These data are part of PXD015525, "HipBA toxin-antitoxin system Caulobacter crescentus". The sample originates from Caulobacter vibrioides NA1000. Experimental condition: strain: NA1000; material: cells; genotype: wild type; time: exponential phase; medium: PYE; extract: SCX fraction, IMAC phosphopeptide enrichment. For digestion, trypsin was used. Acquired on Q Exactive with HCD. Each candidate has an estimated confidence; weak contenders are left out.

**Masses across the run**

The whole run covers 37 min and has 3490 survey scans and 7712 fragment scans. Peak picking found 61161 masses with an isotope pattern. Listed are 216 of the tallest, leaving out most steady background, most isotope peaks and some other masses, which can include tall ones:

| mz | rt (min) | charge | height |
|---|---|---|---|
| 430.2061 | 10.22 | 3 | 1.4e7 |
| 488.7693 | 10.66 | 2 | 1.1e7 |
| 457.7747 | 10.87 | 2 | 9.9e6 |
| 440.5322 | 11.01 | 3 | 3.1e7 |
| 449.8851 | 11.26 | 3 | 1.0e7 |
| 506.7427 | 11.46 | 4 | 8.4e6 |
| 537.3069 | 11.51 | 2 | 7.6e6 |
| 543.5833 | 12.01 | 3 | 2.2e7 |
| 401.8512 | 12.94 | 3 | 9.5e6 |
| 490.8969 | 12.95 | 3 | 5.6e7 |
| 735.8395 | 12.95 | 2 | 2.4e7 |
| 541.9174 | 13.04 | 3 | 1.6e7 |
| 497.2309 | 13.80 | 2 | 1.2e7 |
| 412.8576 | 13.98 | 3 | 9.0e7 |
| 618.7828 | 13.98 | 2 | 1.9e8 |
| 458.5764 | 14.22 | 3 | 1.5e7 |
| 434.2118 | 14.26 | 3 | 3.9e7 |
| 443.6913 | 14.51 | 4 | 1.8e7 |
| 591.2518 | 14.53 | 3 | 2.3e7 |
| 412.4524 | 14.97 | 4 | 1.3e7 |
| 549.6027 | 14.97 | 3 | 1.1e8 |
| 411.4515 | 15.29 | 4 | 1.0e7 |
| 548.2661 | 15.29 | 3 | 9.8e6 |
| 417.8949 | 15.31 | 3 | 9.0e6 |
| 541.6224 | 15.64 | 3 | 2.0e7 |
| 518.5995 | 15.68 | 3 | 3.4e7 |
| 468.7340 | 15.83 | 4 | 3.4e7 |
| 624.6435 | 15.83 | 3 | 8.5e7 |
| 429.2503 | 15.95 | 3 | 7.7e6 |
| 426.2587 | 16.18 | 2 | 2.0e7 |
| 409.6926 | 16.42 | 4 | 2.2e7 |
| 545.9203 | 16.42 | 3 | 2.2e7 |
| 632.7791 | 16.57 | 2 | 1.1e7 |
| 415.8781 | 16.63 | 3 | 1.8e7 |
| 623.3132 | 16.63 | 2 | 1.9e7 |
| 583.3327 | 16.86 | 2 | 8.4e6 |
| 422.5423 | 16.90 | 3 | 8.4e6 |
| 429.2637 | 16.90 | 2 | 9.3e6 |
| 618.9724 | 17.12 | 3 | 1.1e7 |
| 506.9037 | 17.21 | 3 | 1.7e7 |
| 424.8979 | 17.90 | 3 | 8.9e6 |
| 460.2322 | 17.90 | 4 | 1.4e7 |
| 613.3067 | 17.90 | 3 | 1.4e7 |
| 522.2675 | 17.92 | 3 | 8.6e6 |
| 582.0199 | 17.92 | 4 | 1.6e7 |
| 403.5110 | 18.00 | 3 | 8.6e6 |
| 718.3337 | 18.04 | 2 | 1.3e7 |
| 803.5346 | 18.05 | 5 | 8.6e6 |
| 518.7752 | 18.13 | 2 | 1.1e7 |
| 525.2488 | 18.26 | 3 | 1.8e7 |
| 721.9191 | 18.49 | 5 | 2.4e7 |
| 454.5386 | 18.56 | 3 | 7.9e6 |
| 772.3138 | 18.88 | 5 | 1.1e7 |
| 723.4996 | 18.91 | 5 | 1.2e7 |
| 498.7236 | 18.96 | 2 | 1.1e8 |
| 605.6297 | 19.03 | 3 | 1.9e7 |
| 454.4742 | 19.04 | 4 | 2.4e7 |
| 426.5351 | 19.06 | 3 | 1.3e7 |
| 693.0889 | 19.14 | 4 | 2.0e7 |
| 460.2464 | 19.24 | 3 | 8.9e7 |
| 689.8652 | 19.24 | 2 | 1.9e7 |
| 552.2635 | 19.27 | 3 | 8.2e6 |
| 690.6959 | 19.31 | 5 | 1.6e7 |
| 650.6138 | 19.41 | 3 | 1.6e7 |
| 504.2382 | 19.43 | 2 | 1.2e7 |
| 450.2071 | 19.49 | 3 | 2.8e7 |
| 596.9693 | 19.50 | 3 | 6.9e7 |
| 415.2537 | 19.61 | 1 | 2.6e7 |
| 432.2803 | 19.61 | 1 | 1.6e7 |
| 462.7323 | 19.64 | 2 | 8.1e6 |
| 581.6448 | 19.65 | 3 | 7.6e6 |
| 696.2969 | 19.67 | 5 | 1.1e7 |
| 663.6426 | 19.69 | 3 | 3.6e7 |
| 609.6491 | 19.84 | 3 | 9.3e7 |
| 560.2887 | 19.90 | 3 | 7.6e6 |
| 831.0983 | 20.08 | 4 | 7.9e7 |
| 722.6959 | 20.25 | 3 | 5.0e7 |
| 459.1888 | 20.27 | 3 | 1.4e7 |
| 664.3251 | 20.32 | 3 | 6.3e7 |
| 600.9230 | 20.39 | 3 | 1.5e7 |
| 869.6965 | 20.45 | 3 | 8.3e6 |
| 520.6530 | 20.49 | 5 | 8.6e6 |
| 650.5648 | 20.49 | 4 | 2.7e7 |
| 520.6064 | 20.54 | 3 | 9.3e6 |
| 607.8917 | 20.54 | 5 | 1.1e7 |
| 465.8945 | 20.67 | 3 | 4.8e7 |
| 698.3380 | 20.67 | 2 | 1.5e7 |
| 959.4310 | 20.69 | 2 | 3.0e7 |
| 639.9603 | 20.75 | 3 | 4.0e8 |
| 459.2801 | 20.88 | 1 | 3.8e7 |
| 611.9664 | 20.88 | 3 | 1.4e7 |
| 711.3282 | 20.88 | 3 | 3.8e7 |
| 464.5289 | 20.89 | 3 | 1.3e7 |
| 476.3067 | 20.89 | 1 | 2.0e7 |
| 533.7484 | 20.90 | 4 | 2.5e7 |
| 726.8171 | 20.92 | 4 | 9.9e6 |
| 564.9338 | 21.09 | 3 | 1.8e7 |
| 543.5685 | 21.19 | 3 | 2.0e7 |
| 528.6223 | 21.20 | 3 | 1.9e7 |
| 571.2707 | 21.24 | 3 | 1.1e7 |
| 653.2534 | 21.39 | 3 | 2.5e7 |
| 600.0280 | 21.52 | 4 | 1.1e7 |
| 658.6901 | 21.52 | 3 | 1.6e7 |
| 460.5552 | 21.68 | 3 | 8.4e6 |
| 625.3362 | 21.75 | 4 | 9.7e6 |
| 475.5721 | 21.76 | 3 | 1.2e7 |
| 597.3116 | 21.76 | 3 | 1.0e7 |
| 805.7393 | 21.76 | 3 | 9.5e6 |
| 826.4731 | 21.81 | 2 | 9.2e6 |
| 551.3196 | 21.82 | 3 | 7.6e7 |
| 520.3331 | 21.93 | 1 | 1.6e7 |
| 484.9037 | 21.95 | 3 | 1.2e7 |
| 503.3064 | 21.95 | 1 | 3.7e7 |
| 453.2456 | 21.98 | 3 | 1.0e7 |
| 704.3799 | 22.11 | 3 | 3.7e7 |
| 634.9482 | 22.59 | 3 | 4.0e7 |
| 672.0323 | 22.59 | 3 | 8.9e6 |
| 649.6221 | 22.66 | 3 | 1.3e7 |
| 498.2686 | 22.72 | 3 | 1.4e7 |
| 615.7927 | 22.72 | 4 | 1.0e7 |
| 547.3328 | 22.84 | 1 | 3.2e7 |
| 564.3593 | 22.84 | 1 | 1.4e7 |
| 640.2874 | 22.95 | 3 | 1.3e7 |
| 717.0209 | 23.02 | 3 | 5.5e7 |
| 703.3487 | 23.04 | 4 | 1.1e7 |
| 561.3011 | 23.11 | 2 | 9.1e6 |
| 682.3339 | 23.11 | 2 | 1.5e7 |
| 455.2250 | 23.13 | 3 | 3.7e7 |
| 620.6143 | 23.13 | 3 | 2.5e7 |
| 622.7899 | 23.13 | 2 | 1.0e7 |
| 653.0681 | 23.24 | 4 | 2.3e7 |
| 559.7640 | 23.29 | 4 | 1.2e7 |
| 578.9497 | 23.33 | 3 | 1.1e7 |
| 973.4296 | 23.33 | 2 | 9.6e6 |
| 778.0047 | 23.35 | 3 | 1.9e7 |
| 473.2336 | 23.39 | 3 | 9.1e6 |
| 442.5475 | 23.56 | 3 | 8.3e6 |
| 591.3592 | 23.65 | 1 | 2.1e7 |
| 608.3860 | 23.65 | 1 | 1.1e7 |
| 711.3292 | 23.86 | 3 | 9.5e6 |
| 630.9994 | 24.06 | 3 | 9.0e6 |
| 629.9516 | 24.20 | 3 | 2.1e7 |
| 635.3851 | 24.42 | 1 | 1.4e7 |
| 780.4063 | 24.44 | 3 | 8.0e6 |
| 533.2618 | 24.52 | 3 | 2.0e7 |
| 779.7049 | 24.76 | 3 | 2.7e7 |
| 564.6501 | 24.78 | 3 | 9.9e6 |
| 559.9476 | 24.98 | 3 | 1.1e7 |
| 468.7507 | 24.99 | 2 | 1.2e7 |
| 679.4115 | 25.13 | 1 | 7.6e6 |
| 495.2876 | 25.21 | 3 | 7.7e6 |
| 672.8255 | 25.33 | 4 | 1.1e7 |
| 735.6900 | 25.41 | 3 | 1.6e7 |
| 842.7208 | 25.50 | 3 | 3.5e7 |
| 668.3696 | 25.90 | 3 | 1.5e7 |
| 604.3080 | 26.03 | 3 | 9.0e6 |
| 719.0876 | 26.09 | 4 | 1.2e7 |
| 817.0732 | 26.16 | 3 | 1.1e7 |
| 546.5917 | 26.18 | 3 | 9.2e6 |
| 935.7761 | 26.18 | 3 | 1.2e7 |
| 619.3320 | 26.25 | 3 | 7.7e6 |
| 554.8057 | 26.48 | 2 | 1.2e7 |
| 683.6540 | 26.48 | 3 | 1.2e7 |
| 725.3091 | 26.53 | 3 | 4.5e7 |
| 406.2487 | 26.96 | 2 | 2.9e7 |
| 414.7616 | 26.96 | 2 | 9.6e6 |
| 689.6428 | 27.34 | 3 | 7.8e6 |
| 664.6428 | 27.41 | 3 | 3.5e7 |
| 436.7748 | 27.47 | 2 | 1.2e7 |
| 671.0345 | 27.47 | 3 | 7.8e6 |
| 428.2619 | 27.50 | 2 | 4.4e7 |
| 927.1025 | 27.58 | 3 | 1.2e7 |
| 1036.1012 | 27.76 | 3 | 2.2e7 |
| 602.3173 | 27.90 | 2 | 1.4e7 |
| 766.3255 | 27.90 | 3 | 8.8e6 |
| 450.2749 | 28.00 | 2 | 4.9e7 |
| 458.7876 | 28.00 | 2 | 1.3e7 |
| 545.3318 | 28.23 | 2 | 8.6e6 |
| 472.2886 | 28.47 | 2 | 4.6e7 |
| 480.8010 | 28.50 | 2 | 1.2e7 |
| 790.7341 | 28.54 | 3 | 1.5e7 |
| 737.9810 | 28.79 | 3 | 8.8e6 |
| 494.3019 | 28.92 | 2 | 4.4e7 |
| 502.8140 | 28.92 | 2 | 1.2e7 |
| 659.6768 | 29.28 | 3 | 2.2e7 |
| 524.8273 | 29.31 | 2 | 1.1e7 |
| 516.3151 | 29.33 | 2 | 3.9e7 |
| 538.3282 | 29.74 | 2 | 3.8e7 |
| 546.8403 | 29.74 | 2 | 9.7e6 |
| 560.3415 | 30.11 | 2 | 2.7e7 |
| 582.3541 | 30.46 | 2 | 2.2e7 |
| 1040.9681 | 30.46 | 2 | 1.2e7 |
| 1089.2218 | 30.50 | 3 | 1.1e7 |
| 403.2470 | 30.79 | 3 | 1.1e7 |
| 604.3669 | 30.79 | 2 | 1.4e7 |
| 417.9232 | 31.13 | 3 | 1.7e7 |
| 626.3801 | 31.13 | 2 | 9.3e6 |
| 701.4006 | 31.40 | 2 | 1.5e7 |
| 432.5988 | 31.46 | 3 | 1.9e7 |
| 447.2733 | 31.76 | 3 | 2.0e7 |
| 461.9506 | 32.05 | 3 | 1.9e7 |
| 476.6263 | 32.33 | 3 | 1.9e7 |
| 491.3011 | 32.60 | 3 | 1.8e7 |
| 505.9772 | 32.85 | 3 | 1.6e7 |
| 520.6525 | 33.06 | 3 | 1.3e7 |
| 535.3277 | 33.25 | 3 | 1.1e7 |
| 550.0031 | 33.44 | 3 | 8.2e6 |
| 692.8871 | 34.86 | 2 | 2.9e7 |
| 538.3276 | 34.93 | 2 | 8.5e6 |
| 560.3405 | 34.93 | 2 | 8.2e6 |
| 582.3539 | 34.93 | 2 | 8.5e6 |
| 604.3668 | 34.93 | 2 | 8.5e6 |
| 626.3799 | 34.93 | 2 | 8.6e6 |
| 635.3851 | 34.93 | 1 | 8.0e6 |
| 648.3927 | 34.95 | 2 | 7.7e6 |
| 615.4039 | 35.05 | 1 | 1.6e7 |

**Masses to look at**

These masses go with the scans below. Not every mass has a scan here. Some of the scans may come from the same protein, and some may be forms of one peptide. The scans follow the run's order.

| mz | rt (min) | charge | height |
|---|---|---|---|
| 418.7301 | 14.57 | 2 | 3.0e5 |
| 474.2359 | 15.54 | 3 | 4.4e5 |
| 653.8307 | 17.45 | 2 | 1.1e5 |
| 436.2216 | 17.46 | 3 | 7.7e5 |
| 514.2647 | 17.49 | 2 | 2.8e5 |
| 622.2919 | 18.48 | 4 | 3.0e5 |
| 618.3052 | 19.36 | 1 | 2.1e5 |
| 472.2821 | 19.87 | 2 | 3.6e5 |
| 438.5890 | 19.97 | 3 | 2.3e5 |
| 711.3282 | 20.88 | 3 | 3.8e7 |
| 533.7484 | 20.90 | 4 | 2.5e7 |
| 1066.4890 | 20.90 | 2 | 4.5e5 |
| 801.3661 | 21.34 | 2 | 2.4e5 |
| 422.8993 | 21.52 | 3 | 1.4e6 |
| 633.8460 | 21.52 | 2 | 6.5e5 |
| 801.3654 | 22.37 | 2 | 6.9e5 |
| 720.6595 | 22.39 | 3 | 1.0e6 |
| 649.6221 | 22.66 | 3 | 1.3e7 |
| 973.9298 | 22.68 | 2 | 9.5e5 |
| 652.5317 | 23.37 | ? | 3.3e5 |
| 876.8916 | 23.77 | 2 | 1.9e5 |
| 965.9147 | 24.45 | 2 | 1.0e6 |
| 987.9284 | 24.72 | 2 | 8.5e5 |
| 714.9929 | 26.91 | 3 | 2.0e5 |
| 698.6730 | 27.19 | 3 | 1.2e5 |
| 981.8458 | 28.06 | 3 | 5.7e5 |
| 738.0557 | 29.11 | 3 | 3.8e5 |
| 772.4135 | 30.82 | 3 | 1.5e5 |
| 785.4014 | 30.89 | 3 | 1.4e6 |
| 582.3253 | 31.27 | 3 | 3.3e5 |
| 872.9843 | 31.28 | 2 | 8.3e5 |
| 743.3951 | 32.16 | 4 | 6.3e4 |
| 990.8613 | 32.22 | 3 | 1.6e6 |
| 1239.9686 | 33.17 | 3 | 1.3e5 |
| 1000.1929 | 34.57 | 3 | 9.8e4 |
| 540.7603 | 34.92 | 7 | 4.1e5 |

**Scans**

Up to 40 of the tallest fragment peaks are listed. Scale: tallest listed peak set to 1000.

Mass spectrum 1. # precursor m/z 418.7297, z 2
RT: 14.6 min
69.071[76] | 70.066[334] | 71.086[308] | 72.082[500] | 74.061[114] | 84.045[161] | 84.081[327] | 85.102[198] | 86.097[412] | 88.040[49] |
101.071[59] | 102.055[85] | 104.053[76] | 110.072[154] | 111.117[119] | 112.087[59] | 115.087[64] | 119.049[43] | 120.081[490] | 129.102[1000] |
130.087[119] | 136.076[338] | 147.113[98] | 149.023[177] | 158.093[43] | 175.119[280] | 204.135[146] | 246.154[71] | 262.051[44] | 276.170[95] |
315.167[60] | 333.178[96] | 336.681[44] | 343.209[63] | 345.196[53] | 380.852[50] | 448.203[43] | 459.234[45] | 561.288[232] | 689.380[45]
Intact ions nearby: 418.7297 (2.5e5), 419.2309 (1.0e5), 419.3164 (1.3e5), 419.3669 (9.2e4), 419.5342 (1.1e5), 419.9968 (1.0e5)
Candidate: FKLDEGK
Chance of being right: 0.99
Protein: Electron transfer flavoprotein-ubiquinone oxidoreductase (fzeA, A0A0H3C7Z9)
Marked peaks:
* 147.11 = y1
* 204.14 = y2
* 333.18 = y3
* 448.20 = y4
* 561.29 = y5
* 689.38 = y6
* 345.20 = y6 2+
* 276.17 = b2
* 129.10 = y1-H2O
* 130.09 = y1-NH3
* 315.17 = y3-H2O
* 336.68 = y6-NH3 2+
* 84.05 = E-H2O immonium
* 84.08 = K-NH3 immonium
* 86.10 = L/I immonium
* 88.04 = D immonium
* 102.06 = E immonium
* 120.08 = F immonium

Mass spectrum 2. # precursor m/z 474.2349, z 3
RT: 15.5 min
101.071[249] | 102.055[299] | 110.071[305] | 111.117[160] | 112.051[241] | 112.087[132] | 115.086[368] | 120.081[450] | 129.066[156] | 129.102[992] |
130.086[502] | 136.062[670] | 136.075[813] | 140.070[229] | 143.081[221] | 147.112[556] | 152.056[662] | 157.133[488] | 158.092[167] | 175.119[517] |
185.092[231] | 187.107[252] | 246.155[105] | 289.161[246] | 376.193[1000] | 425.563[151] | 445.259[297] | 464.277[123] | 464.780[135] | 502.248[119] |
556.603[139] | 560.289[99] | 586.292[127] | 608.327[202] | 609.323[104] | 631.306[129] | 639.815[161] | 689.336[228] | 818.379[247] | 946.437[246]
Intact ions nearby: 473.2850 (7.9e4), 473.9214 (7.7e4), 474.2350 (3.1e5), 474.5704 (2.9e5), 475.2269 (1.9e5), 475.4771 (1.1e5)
Candidate: AANRFEEQVSGGR
Chance of being right: 0.99
Protein: TolQ protein (tolQ, A0A0H3CBC4)
Marked peaks:
* 175.12 = y1
* 289.16 = y3
* 376.19 = y4
* 639.82 = y11 2+
* 143.08 = b2
* 560.29 = b5
* 689.34 = b6
* 818.38 = b7
* 946.44 = b8
* 158.09 = y1-NH3
* 586.29 = y6-NH3
* 115.09 = a2
* 101.07 = Q immonium
* 102.06 = E immonium
* 112.09 = R-NH3 immonium
* 120.08 = F immonium

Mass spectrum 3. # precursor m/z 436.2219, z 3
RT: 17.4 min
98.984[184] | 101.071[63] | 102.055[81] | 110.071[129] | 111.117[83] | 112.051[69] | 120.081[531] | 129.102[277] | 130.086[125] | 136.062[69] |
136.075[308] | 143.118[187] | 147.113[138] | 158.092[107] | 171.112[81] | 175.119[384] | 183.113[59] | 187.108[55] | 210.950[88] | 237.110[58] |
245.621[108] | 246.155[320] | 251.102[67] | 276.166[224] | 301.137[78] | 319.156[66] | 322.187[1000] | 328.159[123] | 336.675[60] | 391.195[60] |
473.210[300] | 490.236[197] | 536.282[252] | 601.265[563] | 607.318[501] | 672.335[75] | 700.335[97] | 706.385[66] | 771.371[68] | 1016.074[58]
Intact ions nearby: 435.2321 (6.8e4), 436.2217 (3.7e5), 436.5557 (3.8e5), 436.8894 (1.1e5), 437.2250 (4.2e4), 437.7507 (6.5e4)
Candidate: SRNDQVAVDFR
Chance of being right: 0.99
Protein: Argininosuccinate lyase (argH, A0A0H3CBQ4)
Marked peaks:
* 175.12 = y1
* 322.19 = y2
* 536.28 = y4
* 607.32 = y5
* 706.39 = y6
* 473.21 = b4
* 237.11 = b4 2+
* 601.27 = b5
* 301.14 = b5 2+
* 700.34 = b6
* 771.37 = b7
* 158.09 = y1-NH3
* 143.12 = int VA-CO
* 171.11 = int VA
* 101.07 = Q immonium
* 120.08 = F immonium

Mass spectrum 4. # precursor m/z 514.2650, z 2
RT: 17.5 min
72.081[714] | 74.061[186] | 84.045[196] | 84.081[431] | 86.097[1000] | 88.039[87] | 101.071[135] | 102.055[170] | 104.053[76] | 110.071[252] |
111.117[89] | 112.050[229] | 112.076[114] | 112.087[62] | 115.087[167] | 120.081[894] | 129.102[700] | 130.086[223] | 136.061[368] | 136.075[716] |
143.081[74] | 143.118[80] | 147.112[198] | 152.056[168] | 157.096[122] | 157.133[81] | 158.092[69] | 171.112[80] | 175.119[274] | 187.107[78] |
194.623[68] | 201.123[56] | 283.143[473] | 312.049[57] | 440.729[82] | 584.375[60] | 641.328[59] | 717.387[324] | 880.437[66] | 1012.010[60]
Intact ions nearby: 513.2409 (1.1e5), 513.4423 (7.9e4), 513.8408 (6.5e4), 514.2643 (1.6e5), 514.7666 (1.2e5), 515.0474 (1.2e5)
Candidate: FYGLDREK
Chance of being right: 0.90
Protein: Aspartate carbamoyltransferase catalytic subunit (pyrB, Q9A5K4)
Marked peaks:
* 147.11 = y1
* 717.39 = y6
* 880.44 = y7
* 440.73 = y7 2+
* 129.10 = y1-H2O
* 130.09 = y1-NH3
* 283.14 = a2
* 143.12 = int GL-CO
* 171.11 = int GL
* 84.05 = E-H2O immonium
* 84.08 = K-NH3 immonium
* 86.10 = L/I immonium
* 88.04 = D immonium
* 102.06 = E immonium
* 112.09 = R-NH3 immonium
* 120.08 = F immonium
* 136.08 = Y immonium

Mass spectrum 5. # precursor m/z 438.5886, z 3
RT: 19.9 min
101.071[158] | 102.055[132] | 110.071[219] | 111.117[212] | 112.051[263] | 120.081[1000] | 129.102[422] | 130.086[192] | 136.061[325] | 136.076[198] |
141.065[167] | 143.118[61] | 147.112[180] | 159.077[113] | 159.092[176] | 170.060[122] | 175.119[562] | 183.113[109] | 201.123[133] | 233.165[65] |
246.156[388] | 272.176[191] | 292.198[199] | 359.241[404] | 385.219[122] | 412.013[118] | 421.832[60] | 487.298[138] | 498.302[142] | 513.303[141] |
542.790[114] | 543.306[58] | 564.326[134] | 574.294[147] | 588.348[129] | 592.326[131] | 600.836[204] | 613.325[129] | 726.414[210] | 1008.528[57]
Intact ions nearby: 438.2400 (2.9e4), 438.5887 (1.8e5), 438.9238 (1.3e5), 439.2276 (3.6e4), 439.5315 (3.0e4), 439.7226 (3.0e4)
Candidate: IDRILDTQIAR
Chance of being right: 0.99
Protein: TolQ protein (tolQ, A0A0H3CBC4)
Marked peaks:
* 175.12 = y1
* 246.16 = y2
* 359.24 = y3
* 487.30 = y4
* 588.35 = y5
* 600.84 = y10 2+
* 385.22 = b3
* 498.30 = b4
* 726.41 = b6
* 592.33 = y10-NH3 2+
* 201.12 = a2
* 101.07 = Q immonium

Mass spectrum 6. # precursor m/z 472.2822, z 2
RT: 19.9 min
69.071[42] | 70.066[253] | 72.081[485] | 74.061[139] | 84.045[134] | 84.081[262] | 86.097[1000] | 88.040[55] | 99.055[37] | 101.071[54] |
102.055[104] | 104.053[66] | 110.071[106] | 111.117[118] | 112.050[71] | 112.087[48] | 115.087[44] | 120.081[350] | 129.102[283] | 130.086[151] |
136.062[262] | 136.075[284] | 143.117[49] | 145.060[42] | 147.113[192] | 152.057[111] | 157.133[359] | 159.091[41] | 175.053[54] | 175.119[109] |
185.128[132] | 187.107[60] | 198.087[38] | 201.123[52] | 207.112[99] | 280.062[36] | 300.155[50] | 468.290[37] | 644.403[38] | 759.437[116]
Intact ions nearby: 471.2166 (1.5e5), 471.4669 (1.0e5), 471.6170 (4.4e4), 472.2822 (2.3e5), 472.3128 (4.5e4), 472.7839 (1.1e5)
Candidate: ALDLDRLK
Chance of being right: 0.90
Protein: UDP-glucose 6-dehydrogenase (CCNA_02464, A0A0H3C951)
Marked peaks:
* 147.11 = y1
* 644.40 = y5
* 759.44 = y6
* 185.13 = b2
* 300.16 = b3
* 129.10 = y1-H2O
* 130.09 = y1-NH3
* 157.13 = a2
* 84.08 = K-NH3 immonium
* 86.10 = L/I immonium
* 88.04 = D immonium
* 112.09 = R-NH3 immonium

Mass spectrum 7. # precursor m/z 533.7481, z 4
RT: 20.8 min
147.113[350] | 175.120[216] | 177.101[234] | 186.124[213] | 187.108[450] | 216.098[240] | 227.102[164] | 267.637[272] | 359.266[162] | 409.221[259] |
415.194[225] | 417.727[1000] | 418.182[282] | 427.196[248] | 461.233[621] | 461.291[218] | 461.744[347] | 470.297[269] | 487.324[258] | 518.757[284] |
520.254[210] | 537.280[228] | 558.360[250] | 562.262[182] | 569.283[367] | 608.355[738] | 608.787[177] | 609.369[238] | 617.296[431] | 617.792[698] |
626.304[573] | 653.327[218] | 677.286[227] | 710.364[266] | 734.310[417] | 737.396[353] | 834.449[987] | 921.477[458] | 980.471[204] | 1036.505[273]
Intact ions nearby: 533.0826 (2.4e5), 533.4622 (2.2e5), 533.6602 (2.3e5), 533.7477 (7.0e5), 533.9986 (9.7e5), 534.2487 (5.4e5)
Candidate: GKNDFDGFNTDSPEFGRTK
Chance of being right: 0.99
Protein: Vitamin B12 receptor (CCNA_01826, A0A0H3C7I0)
Marked peaks:
* 147.11 = y1
* 608.36 = y5
* 737.40 = y6
* 834.45 = y7
* 417.73 = y7 2+
* 921.48 = y8
* 1036.51 = y9
* 518.76 = y9 2+
* 569.28 = y10 2+
* 626.30 = y11 2+
* 186.12 = b2
* 415.19 = b4
* 562.26 = b5
* 677.29 = b6
* 734.31 = b7
* 617.30 = y11-H2O 2+
* 617.79 = y11-NH3 2+
* 216.10 = int NT
* 227.10 = int PE

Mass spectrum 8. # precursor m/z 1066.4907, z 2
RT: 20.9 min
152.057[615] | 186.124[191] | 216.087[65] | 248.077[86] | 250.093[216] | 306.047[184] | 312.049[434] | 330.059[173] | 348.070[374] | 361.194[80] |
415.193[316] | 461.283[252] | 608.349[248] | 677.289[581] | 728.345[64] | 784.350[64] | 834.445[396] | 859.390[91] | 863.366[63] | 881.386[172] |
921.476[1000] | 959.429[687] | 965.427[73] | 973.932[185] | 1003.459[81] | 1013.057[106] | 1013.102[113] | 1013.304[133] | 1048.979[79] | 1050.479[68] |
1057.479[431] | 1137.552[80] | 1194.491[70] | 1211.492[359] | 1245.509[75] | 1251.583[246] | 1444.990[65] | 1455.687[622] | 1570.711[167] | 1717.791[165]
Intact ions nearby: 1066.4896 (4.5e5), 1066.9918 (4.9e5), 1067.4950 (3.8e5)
Same neutral mass as scan 7, at another charge and at about the same time. Recurring here: scan 7's b2, b4, b6, y5, y7 and y8.
Candidate: GKNDFDGFNTDSPEFGRTK
Chance of being right: 0.99
Protein: Vitamin B12 receptor (CCNA_01826, A0A0H3C7I0)
Marked peaks:
* 461.28 = y4
* 608.35 = y5
* 834.45 = y7
* 921.48 = y8
* 1137.55 = y10
* 1251.58 = y11
* 1455.69 = y13
* 728.35 = y13 2+
* 1570.71 = y14
* 1717.79 = y15
* 859.39 = y15 2+
* 973.93 = y17 2+
* 186.12 = b2
* 415.19 = b4
* 677.29 = b6
* 881.39 = b8
* 1211.49 = b11
* 965.43 = y17-NH3 2+
* 863.37 = b8-H2O
* 1057.48 = precursor-H2O 2+
* 361.19 = int FGR

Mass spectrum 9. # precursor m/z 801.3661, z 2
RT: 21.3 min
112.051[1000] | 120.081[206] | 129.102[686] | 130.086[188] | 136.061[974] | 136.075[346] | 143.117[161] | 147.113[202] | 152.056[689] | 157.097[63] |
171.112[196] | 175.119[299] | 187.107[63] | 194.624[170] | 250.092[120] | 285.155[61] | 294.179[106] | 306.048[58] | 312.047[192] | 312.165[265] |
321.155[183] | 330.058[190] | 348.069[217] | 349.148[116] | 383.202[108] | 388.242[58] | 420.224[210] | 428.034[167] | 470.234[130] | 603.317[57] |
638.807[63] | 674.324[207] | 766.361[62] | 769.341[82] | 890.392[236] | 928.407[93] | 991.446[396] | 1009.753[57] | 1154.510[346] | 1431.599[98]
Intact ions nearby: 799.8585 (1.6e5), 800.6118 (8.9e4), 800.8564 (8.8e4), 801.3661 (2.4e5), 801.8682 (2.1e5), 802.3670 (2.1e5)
Candidate: no reliable match

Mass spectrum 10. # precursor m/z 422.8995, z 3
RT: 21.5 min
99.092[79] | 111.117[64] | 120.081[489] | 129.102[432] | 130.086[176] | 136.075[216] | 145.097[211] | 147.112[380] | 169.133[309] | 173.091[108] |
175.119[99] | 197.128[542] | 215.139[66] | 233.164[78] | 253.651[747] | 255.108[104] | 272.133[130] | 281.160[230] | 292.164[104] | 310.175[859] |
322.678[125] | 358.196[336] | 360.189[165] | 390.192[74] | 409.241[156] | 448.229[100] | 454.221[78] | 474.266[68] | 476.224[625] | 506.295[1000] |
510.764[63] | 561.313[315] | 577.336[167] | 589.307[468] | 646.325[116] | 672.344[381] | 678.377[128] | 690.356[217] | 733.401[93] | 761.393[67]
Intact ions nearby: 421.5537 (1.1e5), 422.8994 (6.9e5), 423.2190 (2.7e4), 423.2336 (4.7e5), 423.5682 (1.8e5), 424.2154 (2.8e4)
Candidate: DRFGLTAPVYK
Chance of being right: 0.99
Protein: Inosine-uridine nucleoside N-ribohydrolase (CCNA_02698, A0A0H3CBA8)
Marked peaks:
* 147.11 = y1
* 310.18 = y2
* 409.24 = y3
* 506.30 = y4
* 253.65 = y4 2+
* 577.34 = y5
* 678.38 = y6
* 272.13 = b2
* 476.22 = b4
* 589.31 = b5
* 690.36 = b6
* 761.39 = b7
* 129.10 = y1-H2O
* 130.09 = y1-NH3
* 292.16 = y2-H2O
* 255.11 = b2-NH3
* 672.34 = b6-H2O
* 448.23 = a4
* 561.31 = a5
* 733.40 = a7
* 145.10 = int TA-CO
* 169.13 = int PV-CO
* 173.09 = int TA
* 197.13 = int PV
* 215.14 = int LT
* 360.19 = int PVY
* 120.08 = F immonium
* 136.08 = Y immonium

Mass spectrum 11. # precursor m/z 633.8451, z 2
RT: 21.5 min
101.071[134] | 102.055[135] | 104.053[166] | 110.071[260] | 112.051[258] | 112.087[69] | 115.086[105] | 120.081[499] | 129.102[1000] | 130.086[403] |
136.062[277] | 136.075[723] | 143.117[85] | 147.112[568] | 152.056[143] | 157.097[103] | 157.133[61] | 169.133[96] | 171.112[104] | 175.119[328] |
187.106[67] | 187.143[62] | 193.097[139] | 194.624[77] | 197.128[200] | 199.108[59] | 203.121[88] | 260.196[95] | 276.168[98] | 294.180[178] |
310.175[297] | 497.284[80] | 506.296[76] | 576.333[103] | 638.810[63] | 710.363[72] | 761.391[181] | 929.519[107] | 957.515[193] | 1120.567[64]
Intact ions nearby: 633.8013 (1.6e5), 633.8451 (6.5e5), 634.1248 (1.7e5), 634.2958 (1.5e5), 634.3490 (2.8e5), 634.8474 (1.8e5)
The same neutral mass as scan 10, at another charge and at about the same time. Shared peaks include that scan's b7, y1, y2 and y4.
Candidate: DRFGLTAPVYK
Chance of being right: 0.90
Protein: Inosine-uridine nucleoside N-ribohydrolase (CCNA_02698, A0A0H3CBA8)
Marked peaks:
* 147.11 = y1
* 310.18 = y2
* 506.30 = y4
* 576.33 = y10 2+
* 761.39 = b7
* 957.52 = b9
* 1120.57 = b10
* 129.10 = y1-H2O
* 130.09 = y1-NH3
* 929.52 = a9
* 112.09 = R-NH3 immonium
* 120.08 = F immonium
* 136.08 = Y immonium

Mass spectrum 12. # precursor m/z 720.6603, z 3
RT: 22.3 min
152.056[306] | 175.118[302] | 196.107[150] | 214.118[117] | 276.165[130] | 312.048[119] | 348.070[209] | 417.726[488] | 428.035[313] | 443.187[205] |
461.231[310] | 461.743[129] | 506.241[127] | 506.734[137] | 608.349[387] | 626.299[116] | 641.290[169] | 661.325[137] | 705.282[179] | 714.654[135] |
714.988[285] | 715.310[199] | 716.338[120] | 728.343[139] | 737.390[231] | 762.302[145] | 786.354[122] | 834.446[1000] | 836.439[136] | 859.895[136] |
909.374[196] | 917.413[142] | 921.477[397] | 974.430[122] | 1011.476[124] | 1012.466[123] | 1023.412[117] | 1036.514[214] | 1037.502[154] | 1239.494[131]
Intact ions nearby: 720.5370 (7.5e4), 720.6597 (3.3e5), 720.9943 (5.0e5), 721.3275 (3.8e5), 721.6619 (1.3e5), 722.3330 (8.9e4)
Relative to scan 8, the neutral mass is about 27.99 Da heavier. Shared peaks include that scan's y5, y7, y8 and y13 2+. Shifted by that mass: scan 8's b2 to 214.12, b4 to 443.19, b6 to 705.28, b8 to 909.37, b11 to 1239.49.
Candidate: (fo)-GKNDFDGFNTDSPEFGRTK
Chance of being right: 0.90
Protein: Vitamin B12 receptor (CCNA_01826, A0A0H3C7I0)
Marked peaks:
* 608.35 = y5
* 737.39 = y6
* 834.45 = y7
* 417.73 = y7 2+
* 921.48 = y8
* 626.30 = y11 2+
* 728.34 = y13 2+
* 214.12 = b2
* 443.19 = b4
* 705.28 = b6
* 762.30 = b7
* 909.37 = b8
* 1023.41 = b9
* 1239.49 = b11
* 196.11 = b2-H2O
* 714.65 = precursor-H2O 3+
* 714.99 = precursor-NH3 3+

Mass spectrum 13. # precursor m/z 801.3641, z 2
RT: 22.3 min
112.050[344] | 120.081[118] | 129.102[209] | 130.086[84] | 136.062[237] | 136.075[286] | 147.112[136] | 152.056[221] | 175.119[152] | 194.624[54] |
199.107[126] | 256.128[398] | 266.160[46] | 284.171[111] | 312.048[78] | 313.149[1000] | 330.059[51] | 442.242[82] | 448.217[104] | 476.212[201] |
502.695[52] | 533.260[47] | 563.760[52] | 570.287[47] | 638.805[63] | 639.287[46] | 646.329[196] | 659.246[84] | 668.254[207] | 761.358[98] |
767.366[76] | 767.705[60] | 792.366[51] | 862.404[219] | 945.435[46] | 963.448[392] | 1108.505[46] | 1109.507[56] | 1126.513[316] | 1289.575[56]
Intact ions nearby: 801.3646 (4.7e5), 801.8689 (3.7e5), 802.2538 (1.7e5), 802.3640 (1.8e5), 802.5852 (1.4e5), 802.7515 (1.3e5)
Candidate: (fo)-VAGGYYTTDGFSAHK
Chance of being right: 0.90
Protein: Vitamin B12 receptor (CCNA_01826, A0A0H3C7I0)
Marked peaks:
* 147.11 = y1
* 284.17 = y2
* 442.24 = y4
* 646.33 = y6
* 761.36 = y7
* 862.40 = y8
* 963.45 = y9
* 1126.51 = y10
* 563.76 = y10 2+
* 1289.58 = y11
* 199.11 = b2
* 256.13 = b3
* 313.15 = b4
* 476.21 = b5
* 129.10 = y1-H2O
* 130.09 = y1-NH3
* 266.16 = y2-H2O
* 945.44 = y9-H2O
* 1108.51 = y10-H2O
* 448.22 = a5
* 120.08 = F immonium
* 136.08 = Y immonium
* 1109.51 = y10-H2O isotope

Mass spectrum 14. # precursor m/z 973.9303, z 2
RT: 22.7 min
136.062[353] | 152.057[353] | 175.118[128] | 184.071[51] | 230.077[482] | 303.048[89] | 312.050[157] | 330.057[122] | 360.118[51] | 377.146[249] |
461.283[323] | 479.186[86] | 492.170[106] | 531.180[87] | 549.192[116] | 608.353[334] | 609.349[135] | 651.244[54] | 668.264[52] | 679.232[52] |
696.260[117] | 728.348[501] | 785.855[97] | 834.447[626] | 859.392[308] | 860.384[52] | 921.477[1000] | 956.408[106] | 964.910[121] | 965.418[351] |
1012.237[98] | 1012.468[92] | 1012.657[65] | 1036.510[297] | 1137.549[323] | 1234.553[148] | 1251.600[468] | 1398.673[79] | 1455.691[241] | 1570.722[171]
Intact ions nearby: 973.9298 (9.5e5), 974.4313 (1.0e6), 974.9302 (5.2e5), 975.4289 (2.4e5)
Against scan 7, this peptide measures about 185.12 Da lighter. The peaks in common include that scan's y5, y7, y8 and y9. Moved by the same mass: scan 7's b4 to 230.08 (b2 here), b5 to 377.15 (b3 here), b6 to 492.17 (b4 here), b7 to 549.19 (b5 here).
Candidate: NDFDGFNTDSPEFGRTK
Chance of being right: 0.99
Protein: Vitamin B12 receptor (CCNA_01826, A0A0H3C7I0)
Marked peaks:
* 461.28 = y4
* 608.35 = y5
* 834.45 = y7
* 921.48 = y8
* 1036.51 = y9
* 1137.55 = y10
* 1251.60 = y11
* 1398.67 = y12
* 1455.69 = y13
* 728.35 = y13 2+
* 1570.72 = y14
* 785.86 = y14 2+
* 859.39 = y15 2+
* 230.08 = b2
* 377.15 = b3
* 492.17 = b4
* 549.19 = b5
* 696.26 = b6
* 1234.55 = y11-NH3
* 360.12 = b3-NH3
* 531.18 = b5-H2O
* 679.23 = b6-NH3
* 668.26 = a6
* 964.91 = precursor-H2O 2+
* 965.42 = precursor-NH3 2+

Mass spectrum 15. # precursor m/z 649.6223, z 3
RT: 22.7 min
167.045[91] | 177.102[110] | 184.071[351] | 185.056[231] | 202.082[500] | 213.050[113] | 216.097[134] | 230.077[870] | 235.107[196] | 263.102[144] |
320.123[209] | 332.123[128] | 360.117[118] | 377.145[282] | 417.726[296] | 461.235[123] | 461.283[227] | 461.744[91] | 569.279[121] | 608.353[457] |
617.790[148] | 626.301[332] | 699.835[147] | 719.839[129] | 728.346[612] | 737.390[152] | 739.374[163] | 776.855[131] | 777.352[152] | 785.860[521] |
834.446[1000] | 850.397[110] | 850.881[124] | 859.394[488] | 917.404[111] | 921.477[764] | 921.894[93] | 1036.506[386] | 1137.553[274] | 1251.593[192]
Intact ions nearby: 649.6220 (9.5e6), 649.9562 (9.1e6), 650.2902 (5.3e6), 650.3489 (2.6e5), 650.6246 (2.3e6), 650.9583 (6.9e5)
The same neutral mass as scan 14, in a different charge state and at about the same time. Shared peaks include scan 14's y7, y8, y9, y10, y11, y13 2+, y14 2+ and y15 2+.
Candidate: NDFDGFNTDSPEFGRTK
Chance of being right: 0.99
Protein: Vitamin B12 receptor (CCNA_01826, A0A0H3C7I0)
Marked peaks:
* 461.28 = y4
* 608.35 = y5
* 737.39 = y6
* 834.45 = y7
* 417.73 = y7 2+
* 921.48 = y8
* 1036.51 = y9
* 1137.55 = y10
* 569.28 = y10 2+
* 1251.59 = y11
* 626.30 = y11 2+
* 699.84 = y12 2+
* 728.35 = y13 2+
* 785.86 = y14 2+
* 859.39 = y15 2+
* 230.08 = b2
* 377.15 = b3
* 617.79 = y11-NH3 2+
* 719.84 = y13-NH3 2+
* 776.86 = y14-H2O 2+
* 777.35 = y14-NH3 2+
* 850.88 = y15-NH3 2+
* 213.05 = b2-NH3
* 360.12 = b3-NH3
* 202.08 = a2
* 216.10 = int NT
* 235.11 = int DF-CO
* 263.10 = int DF
* 320.12 = int FDG

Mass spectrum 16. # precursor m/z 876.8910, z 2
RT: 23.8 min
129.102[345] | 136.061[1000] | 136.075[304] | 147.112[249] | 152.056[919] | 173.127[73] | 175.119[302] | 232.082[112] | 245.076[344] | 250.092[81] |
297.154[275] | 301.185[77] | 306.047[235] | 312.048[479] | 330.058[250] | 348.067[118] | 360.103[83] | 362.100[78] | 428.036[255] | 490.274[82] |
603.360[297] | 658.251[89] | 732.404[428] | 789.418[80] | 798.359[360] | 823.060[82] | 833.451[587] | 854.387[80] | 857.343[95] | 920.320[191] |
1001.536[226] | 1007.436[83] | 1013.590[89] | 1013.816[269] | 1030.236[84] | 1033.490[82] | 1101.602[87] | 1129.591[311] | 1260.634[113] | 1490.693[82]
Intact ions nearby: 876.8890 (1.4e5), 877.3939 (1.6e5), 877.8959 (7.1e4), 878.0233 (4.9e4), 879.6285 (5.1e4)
Candidate: RGYLIETPAQMDDED
Chance of being right: 0.99
Protein: GumN superfamily protein (CCNA_00734, A0A0H3C655)
Marked peaks:
* 920.32 = y8
* 490.27 = b4
* 603.36 = b5
* 732.40 = b6
* 833.45 = b7
* 1001.54 = b9
* 1129.59 = b10
* 1260.63 = b11
* 1490.69 = b13
* 245.08 = y2-H2O
* 360.10 = y3-H2O
* 1101.60 = a10
* 297.15 = int PAQ
* 362.10 = int MDD
* 658.25 = int PAQMDD
* 136.08 = Y immonium

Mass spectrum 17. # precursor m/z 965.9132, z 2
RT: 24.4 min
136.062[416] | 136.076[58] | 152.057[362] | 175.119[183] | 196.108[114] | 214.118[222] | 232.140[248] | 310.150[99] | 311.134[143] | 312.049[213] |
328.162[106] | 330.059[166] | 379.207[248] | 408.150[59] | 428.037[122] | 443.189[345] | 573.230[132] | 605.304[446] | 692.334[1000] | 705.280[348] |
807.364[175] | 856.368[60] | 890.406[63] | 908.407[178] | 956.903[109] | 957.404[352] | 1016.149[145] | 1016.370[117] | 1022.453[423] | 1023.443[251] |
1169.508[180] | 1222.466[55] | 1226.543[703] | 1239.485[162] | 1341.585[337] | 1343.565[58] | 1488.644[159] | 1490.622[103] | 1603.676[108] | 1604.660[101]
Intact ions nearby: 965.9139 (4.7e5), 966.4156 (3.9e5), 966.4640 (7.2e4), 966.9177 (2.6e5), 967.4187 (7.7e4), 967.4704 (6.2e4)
Relative to scan 12, this peptide measures about 229.15 Da lighter. Shared peaks include scan 12's b2, b4, b6 and b11. Moved by the same mass: scan 12's y5 to 379.21 (y3 here), y7 to 605.30 (y5 here), y8 to 692.33 (y6 here).
Candidate: (fo)-GKNDFDGFNTDSPEFGR
Chance of being right: 0.90
Protein: Vitamin B12 receptor (CCNA_01826, A0A0H3C7I0)
Marked peaks:
* 175.12 = y1
* 232.14 = y2
* 379.21 = y3
* 605.30 = y5
* 692.33 = y6
* 807.36 = y7
* 908.41 = y8
* 1022.45 = y9
* 1169.51 = y10
* 1226.54 = y11
* 1341.59 = y12
* 1488.64 = y13
* 1603.68 = y14
* 214.12 = b2
* 328.16 = b3
* 443.19 = b4
* 705.28 = b6
* 1239.49 = b11
* 890.41 = y8-H2O
* 196.11 = b2-H2O
* 310.15 = b3-H2O
* 311.13 = b3-NH3
* 573.23 = b5-NH3
* 1222.47 = b11-NH3
* 956.90 = precursor-H2O 2+
* 957.40 = precursor-NH3 2+

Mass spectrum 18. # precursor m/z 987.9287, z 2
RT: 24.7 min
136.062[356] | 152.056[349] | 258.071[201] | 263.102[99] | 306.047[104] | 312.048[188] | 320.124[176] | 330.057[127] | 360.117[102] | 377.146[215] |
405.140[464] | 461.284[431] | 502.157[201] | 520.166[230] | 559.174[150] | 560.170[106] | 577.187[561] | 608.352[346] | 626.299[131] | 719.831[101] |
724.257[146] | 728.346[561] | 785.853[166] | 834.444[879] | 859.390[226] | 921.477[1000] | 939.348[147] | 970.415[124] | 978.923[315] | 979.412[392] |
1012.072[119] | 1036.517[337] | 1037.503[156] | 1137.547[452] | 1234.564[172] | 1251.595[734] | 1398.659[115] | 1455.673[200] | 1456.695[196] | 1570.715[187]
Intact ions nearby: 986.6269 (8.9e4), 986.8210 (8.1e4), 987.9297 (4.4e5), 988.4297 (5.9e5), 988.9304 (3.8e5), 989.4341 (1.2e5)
Compared with scan 14, this peptide measures about 28.00 Da heavier. Recurring here: that scan's y10, y11, y12, y13, y13 2+, y14, y14 2+ and y15 2+. Moved by the same mass: that scan's b2 to 258.07, b3 to 405.14, b4 to 520.17, b5 to 577.19, b6 to 724.26.
Candidate: (fo)-NDFDGFNTDSPEFGRTK
Chance of being right: 0.85
Other candidates: anything else (0.15)
Protein: Vitamin B12 receptor (CCNA_01826, A0A0H3C7I0)
Marked peaks:
* 461.28 = y4
* 608.35 = y5
* 834.44 = y7
* 921.48 = y8
* 1137.55 = y10
* 1251.60 = y11
* 626.30 = y11 2+
* 1398.66 = y12
* 1455.67 = y13
* 728.35 = y13 2+
* 1570.72 = y14
* 785.85 = y14 2+
* 859.39 = y15 2+
* 258.07 = b2
* 405.14 = b3
* 520.17 = b4
* 577.19 = b5
* 724.26 = b6
* 939.35 = b8
* 1234.56 = y11-NH3
* 719.83 = y13-NH3 2+
* 502.16 = b4-H2O
* 559.17 = b5-H2O
* 377.15 = a3
* 978.92 = precursor-H2O 2+
* 979.41 = precursor-NH3 2+
* 263.10 = int DF
* 320.12 = int FDG

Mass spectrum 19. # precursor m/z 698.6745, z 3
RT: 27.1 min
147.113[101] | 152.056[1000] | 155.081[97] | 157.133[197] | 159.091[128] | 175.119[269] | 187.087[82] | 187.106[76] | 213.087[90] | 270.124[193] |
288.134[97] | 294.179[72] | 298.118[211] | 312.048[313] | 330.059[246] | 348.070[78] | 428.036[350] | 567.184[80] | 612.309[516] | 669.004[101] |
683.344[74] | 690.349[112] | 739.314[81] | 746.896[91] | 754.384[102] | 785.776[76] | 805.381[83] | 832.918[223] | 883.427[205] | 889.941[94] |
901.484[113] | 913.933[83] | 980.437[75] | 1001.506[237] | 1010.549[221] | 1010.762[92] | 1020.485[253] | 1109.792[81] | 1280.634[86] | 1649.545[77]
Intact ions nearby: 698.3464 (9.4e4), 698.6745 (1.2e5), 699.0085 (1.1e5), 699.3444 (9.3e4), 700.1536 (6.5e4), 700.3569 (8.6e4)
Candidate: EWNGDLVFLHEAAPGPADR
Chance of being right: 0.99
Protein: DNA mismatch repair protein MutS (mutS, Q9AC54)
Marked peaks:
* 175.12 = y1
* 612.31 = y6
* 683.34 = y7
* 754.38 = y8
* 883.43 = y9
* 1020.49 = y10
* 1280.63 = y12
* 690.35 = y13 2+
* 746.90 = y14 2+
* 832.92 = y16 2+
* 889.94 = y17 2+
* 298.12 = b2-H2O
* 288.13 = a2
* 159.09 = W immonium

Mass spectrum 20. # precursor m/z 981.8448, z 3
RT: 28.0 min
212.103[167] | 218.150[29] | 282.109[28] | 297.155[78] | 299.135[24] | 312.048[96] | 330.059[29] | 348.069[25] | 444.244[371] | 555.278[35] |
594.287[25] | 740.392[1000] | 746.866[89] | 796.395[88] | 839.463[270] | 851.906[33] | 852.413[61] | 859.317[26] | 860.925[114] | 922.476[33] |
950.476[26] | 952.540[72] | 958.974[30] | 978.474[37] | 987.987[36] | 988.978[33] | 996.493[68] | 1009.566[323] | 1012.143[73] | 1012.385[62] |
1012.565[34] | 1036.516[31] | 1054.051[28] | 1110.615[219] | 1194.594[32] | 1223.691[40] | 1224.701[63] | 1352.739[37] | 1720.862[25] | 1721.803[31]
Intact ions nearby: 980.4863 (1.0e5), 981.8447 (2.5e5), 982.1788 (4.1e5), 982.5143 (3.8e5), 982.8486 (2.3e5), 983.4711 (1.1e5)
Candidate: NPSPTFVHGVNGLGDVELTGLVPAQPEAK
Chance of being right: 0.90
Protein: Inosine-uridine nucleoside N-ribohydrolase (CCNA_02698, A0A0H3CBA8)
Marked peaks:
* 218.15 = y2
* 444.24 = y4
* 740.39 = y7
* 839.46 = y8
* 952.54 = y9
* 1009.57 = y10
* 1110.62 = y11
* 1223.69 = y12
* 1352.74 = y13
* 212.10 = b2
* 299.14 = b3
* 1036.52 = b10
* 746.87 = b15 2+
* 796.40 = b16 2+
* 860.93 = b17 2+
* 996.49 = b20 2+
* 555.28 = y5-NH3
* 282.11 = b3-NH3
* 851.91 = b17-H2O 2+
* 958.97 = b19-H2O 2+
* 987.99 = b20-NH3 2+
* 297.16 = int PAQ
* 594.29 = int PAQPEA
* 852.41 = b17-H2O 2+ isotope

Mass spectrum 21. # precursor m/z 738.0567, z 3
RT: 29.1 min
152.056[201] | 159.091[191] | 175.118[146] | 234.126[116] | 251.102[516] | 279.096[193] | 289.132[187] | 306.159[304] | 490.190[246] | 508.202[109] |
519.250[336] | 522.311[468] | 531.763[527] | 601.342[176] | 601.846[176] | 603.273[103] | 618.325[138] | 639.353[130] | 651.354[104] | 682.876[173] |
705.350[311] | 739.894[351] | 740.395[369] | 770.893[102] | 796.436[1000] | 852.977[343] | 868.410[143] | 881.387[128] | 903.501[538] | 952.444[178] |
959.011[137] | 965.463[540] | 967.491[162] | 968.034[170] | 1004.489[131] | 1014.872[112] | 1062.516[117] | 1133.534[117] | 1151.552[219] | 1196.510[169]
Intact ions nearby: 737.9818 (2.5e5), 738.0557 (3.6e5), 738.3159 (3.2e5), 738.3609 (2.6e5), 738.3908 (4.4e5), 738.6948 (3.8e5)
Candidate: DYQTILNYGTPGRGAFLGLR
Chance of being right: 0.90
Protein: Vitamin B12 receptor (CCNA_01826, A0A0H3C7I0)
Marked peaks:
* 175.12 = y1
* 522.31 = y10 2+
* 601.34 = y12 2+
* 682.88 = y13 2+
* 739.89 = y14 2+
* 796.44 = y15 2+
* 852.98 = y16 2+
* 903.50 = y17 2+
* 279.10 = b2
* 508.20 = b4
* 959.01 = y18-NH3 2+
* 490.19 = b4-H2O
* 603.27 = b5-H2O
* 251.10 = a2
* 601.85 = y12 2+ isotope
* 740.40 = y14 2+ isotope
Likely also present: ESFLLHYNFPPYSVGETGR (3+), giving y5 519.25, y7 705.35, y8 868.41, y9 965.46, y10 1062.52, b9 1151.55

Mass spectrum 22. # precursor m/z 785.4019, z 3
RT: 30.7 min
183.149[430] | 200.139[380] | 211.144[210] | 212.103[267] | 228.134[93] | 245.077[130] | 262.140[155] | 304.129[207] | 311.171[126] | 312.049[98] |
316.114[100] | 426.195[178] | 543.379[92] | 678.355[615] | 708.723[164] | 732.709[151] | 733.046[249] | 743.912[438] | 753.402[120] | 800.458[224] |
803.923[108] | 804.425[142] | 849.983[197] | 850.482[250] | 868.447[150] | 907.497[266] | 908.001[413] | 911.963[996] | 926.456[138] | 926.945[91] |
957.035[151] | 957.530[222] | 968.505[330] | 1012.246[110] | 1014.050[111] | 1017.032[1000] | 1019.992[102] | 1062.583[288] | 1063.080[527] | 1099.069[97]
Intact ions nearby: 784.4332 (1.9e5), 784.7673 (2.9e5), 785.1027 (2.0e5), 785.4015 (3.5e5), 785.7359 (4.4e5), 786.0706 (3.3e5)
Candidate: ASYPISETLEVYGRVENALDK
Chance of being right: 0.90
Protein: Vitamin B12 receptor (CCNA_01826, A0A0H3C7I0)
Marked peaks:
* 262.14 = y2
* 753.40 = y13 2+
* 803.92 = y14 2+
* 868.45 = y15 2+
* 911.96 = y16 2+
* 968.51 = y17 2+
* 1017.03 = y18 2+
* 678.36 = y18 3+
* 732.71 = y19 3+
* 304.13 = b3-H2O
* 733.05 = y19 3+ isotope
* 804.43 = y14 2+ isotope

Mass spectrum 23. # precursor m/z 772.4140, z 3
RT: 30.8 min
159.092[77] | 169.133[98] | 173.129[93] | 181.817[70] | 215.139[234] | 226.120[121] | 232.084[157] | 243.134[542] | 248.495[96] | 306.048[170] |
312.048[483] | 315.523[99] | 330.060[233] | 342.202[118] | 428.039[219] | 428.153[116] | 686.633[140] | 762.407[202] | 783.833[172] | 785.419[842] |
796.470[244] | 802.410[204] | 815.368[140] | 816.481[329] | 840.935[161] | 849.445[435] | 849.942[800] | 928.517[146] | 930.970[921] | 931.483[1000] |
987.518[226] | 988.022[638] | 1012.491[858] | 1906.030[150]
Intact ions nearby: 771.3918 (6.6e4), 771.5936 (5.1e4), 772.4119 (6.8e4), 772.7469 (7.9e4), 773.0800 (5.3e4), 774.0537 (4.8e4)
Candidate: ELVIYQGLNAALLDGRWNNR
Chance of being right: 0.90
Protein: Vitamin B12 receptor (CCNA_01826, A0A0H3C7I0)
Marked peaks:
* 802.41 = y6
* 785.42 = y14 2+
* 849.45 = y15 2+
* 930.97 = y16 2+
* 987.52 = y17 2+
* 243.13 = b2
* 342.20 = b3
* 840.94 = y15-NH3 2+
* 215.14 = a2
* 159.09 = W immonium
* 849.94 = y15 2+ isotope

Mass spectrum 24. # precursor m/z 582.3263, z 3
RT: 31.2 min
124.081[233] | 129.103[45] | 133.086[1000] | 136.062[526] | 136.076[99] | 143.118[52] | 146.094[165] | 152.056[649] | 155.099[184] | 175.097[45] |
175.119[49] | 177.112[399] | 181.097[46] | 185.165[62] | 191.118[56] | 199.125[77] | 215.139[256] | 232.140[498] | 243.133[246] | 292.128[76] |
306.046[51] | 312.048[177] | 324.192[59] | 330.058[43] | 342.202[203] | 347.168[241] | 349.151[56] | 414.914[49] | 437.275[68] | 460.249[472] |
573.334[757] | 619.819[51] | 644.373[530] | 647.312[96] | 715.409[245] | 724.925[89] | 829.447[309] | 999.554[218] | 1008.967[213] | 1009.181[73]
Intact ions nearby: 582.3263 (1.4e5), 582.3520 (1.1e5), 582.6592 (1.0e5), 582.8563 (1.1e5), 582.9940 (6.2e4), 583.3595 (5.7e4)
Against scan 23, this peptide measures about 570.26 Da lighter. Shared peaks include scan 23's b2 and b3. Moved by the same mass: that scan's y6 to 232.14 (y2 here).
Candidate: ELVIYQGLNAALLDGR
Chance of being right: 0.99
Protein: Vitamin B12 receptor (CCNA_01826, A0A0H3C7I0)
Marked peaks:
* 175.12 = y1
* 232.14 = y2
* 347.17 = y3
* 460.25 = y4
* 573.33 = y5
* 644.37 = y6
* 715.41 = y7
* 829.45 = y8
* 999.55 = y10
* 243.13 = b2
* 342.20 = b3
* 324.19 = b3-H2O
* 437.28 = b4-H2O
* 215.14 = a2
* 292.13 = int YQ
* 349.15 = int YQG
* 136.08 = Y immonium

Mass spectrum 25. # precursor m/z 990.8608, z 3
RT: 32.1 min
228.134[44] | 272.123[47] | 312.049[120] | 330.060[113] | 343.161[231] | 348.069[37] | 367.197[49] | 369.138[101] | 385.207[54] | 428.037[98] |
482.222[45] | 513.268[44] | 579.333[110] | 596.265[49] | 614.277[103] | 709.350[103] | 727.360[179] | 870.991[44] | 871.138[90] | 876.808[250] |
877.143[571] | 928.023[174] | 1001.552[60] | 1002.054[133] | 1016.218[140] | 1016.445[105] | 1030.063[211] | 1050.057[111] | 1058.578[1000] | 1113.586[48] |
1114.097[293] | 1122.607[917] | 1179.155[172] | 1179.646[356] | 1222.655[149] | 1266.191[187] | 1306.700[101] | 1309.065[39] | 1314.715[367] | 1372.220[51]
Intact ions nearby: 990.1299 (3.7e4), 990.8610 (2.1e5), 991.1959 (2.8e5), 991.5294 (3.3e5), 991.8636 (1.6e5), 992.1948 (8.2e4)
Candidate: LNDPSSIQGGFNSGNLLVGDISRIEVLR
Chance of being right: 0.90
Protein: Vitamin B12 receptor (CCNA_01826, A0A0H3C7I0)
Marked peaks:
* 579.33 = y10 2+
* 870.99 = y16 2+
* 928.02 = y17 2+
* 1001.55 = y18 2+
* 1030.06 = y19 2+
* 1058.58 = y20 2+
* 1122.61 = y21 2+
* 1179.16 = y22 2+
* 1222.66 = y23 2+
* 1266.19 = y24 2+
* 1314.72 = y25 2+
* 876.81 = y25 3+
* 1372.22 = y26 2+
* 228.13 = b2
* 343.16 = b3
* 614.28 = b6
* 727.36 = b7
* 1050.06 = y20-NH3 2+
* 1113.59 = y21-H2O 2+
* 1114.10 = y21-NH3 2+
* 596.27 = b6-H2O
* 709.35 = b7-H2O
* 272.12 = int PSS
* 385.21 = int PSSI
* 513.27 = int PSSIQ
* 877.14 = y25 3+ isotope
* 1002.05 = y18 2+ isotope
* 1179.65 = y22 2+ isotope

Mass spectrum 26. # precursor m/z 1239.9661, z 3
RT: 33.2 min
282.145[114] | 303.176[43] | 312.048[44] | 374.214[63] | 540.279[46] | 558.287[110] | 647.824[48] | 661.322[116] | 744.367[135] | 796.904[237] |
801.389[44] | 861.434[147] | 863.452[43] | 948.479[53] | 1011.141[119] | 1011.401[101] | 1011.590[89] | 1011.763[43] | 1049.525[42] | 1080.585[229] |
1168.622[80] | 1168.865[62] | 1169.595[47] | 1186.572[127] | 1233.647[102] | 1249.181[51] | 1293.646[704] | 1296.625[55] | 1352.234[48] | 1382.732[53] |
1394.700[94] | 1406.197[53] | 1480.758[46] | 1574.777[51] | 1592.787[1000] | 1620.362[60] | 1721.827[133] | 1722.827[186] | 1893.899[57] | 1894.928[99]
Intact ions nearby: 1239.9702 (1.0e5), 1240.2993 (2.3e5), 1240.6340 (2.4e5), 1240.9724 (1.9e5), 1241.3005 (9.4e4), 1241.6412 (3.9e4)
Candidate: GAQSTLWGSQAVGGVVNIVTAEPTTPFTSSLSAEAGAR
Chance of being right: 0.90
Protein: Vitamin B12 receptor (CCNA_01826, A0A0H3C7I0)
Marked peaks:
* 303.18 = y3
* 374.21 = y4
* 661.32 = y7
* 861.43 = y9
* 948.48 = y10
* 1049.53 = y11
* 1293.65 = y13
* 1394.70 = y14
* 1592.79 = y16
* 796.90 = y16 2+
* 1721.83 = y17
* 1893.90 = y19
* 558.29 = b6
* 744.37 = b7
* 801.39 = b8
* 1186.57 = b12
* 1574.78 = y16-H2O
* 540.28 = b6-H2O
* 1480.76 = b16-H2O
* 1722.83 = y17 isotope

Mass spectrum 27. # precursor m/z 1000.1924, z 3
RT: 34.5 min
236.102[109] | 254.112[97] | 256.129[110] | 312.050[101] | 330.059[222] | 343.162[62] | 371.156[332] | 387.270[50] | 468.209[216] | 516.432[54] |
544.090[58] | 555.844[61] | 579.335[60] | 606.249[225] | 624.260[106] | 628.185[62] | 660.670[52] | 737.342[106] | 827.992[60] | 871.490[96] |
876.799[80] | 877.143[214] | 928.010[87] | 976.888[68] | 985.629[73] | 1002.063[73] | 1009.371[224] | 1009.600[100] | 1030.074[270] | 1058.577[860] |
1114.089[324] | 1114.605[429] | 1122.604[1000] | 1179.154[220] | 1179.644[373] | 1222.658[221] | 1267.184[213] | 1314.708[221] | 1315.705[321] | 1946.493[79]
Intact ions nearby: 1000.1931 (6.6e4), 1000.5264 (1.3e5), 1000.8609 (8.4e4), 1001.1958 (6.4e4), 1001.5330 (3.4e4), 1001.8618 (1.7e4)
Candidate: (fo)-LNDPSSIQGGFNSGNLLVGDISRIEVLR
Chance of being right: 0.40
Other candidates: anything else (0.60)
Protein: Vitamin B12 receptor (CCNA_01826, A0A0H3C7I0), if the peptide is right
Marked peaks:
* 387.27 = y3
* 579.34 = y10 2+
* 1030.07 = y19 2+
* 1058.58 = y20 2+
* 1122.60 = y21 2+
* 1179.15 = y22 2+
* 1222.66 = y23 2+
* 1314.71 = y25 2+
* 256.13 = b2
* 371.16 = b3
* 468.21 = b4
* 1114.09 = y21-NH3 2+
* 624.26 = b6-H2O
* 737.34 = b7-H2O
* 343.16 = a3

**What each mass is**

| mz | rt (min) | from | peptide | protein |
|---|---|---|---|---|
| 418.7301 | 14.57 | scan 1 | FKLDEGK | fzeA |
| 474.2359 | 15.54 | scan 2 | AANRFEEQVSGGR | tolQ |
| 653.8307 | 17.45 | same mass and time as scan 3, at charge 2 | SRNDQVAVDFR | argH |
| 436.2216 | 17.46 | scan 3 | SRNDQVAVDFR | argH |
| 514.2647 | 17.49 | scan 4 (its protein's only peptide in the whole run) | FYGLDREK | pyrB (rests on one peptide) |
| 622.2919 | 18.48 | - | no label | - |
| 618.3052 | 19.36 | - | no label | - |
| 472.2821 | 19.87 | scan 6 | ALDLDRLK | UDP-glucose 6-dehydrogenase (A0A0H3C951) |
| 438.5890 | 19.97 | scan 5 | IDRILDTQIAR | tolQ |
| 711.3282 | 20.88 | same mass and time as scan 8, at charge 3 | GKNDFDGFNTDSPEFGRTK | Vitamin B12 receptor (A0A0H3C7I0) |
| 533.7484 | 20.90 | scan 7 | GKNDFDGFNTDSPEFGRTK | Vitamin B12 receptor (A0A0H3C7I0) |
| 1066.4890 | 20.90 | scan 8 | GKNDFDGFNTDSPEFGRTK | Vitamin B12 receptor (A0A0H3C7I0) |
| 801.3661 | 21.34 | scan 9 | no label | - |
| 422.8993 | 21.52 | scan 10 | DRFGLTAPVYK | Inosine-uridine nucleoside N-ribohydrolase (A0A0H3CBA8) |
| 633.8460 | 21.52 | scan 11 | DRFGLTAPVYK | Inosine-uridine nucleoside N-ribohydrolase (A0A0H3CBA8) |
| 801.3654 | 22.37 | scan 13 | (fo)-VAGGYYTTDGFSAHK | Vitamin B12 receptor (A0A0H3C7I0) |
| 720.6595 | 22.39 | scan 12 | (fo)-GKNDFDGFNTDSPEFGRTK | Vitamin B12 receptor (A0A0H3C7I0) |
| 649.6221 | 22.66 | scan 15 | NDFDGFNTDSPEFGRTK | Vitamin B12 receptor (A0A0H3C7I0) |
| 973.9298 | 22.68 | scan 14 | NDFDGFNTDSPEFGRTK | Vitamin B12 receptor (A0A0H3C7I0) |
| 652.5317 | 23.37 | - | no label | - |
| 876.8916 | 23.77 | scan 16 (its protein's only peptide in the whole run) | RGYLIETPAQMDDED | GumN superfamily protein (A0A0H3C655) (rests on one peptide) |
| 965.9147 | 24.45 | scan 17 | (fo)-GKNDFDGFNTDSPEFGR | Vitamin B12 receptor (A0A0H3C7I0) |
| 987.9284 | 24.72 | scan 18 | (fo)-NDFDGFNTDSPEFGRTK | Vitamin B12 receptor (A0A0H3C7I0) |
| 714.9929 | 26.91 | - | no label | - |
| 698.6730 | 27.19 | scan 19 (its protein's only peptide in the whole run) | EWNGDLVFLHEAAPGPADR | mutS (rests on one peptide) |
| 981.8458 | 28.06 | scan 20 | NPSPTFVHGVNGLGDVELTGLVPAQPEAK | Inosine-uridine nucleoside N-ribohydrolase (A0A0H3CBA8) |
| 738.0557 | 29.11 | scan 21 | DYQTILNYGTPGRGAFLGLR | Vitamin B12 receptor (A0A0H3C7I0) |
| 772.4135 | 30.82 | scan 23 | ELVIYQGLNAALLDGRWNNR | Vitamin B12 receptor (A0A0H3C7I0) |
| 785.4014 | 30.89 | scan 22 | ASYPISETLEVYGRVENALDK | Vitamin B12 receptor (A0A0H3C7I0) |
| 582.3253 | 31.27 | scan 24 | ELVIYQGLNAALLDGR | Vitamin B12 receptor (A0A0H3C7I0) |
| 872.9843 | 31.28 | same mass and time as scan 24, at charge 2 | ELVIYQGLNAALLDGR | Vitamin B12 receptor (A0A0H3C7I0) |
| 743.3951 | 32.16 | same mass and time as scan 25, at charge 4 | LNDPSSIQGGFNSGNLLVGDISRIEVLR | Vitamin B12 receptor (A0A0H3C7I0) |
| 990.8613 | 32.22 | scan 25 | LNDPSSIQGGFNSGNLLVGDISRIEVLR | Vitamin B12 receptor (A0A0H3C7I0) |
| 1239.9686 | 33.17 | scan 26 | GAQSTLWGSQAVGGVVNIVTAEPTTPFTSSLSAEAGAR | Vitamin B12 receptor (A0A0H3C7I0) |
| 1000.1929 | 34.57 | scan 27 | (fo)-LNDPSSIQGGFNSGNLLVGDISRIEVLR (only a guess) | Vitamin B12 receptor (A0A0H3C7I0), if the peptide is right |
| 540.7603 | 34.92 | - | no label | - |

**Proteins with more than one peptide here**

- Scans 2 and 5: 2 peptides of TolQ protein (tolQ, A0A0H3CBC4). These scans cover residues 54-66 and 115-125 of its 232 residues.
- Scans 7, 8, 12, 13, 14, 15, 17, 18, 21, 22, 23, 24, 25 and 26: 10 peptides of Vitamin B12 receptor (CCNA_01826, A0A0H3C7I0). These scans cover residues 121-186, 206-220, 256-294 and 607-647 of its 650 residues. Scan 27 may belong here too.
- Scans 10, 11 and 20: 2 peptides of Inosine-uridine nucleoside N-ribohydrolase (CCNA_02698, A0A0H3CBA8). These scans cover residues 56-66 and 77-105 of its 323 residues.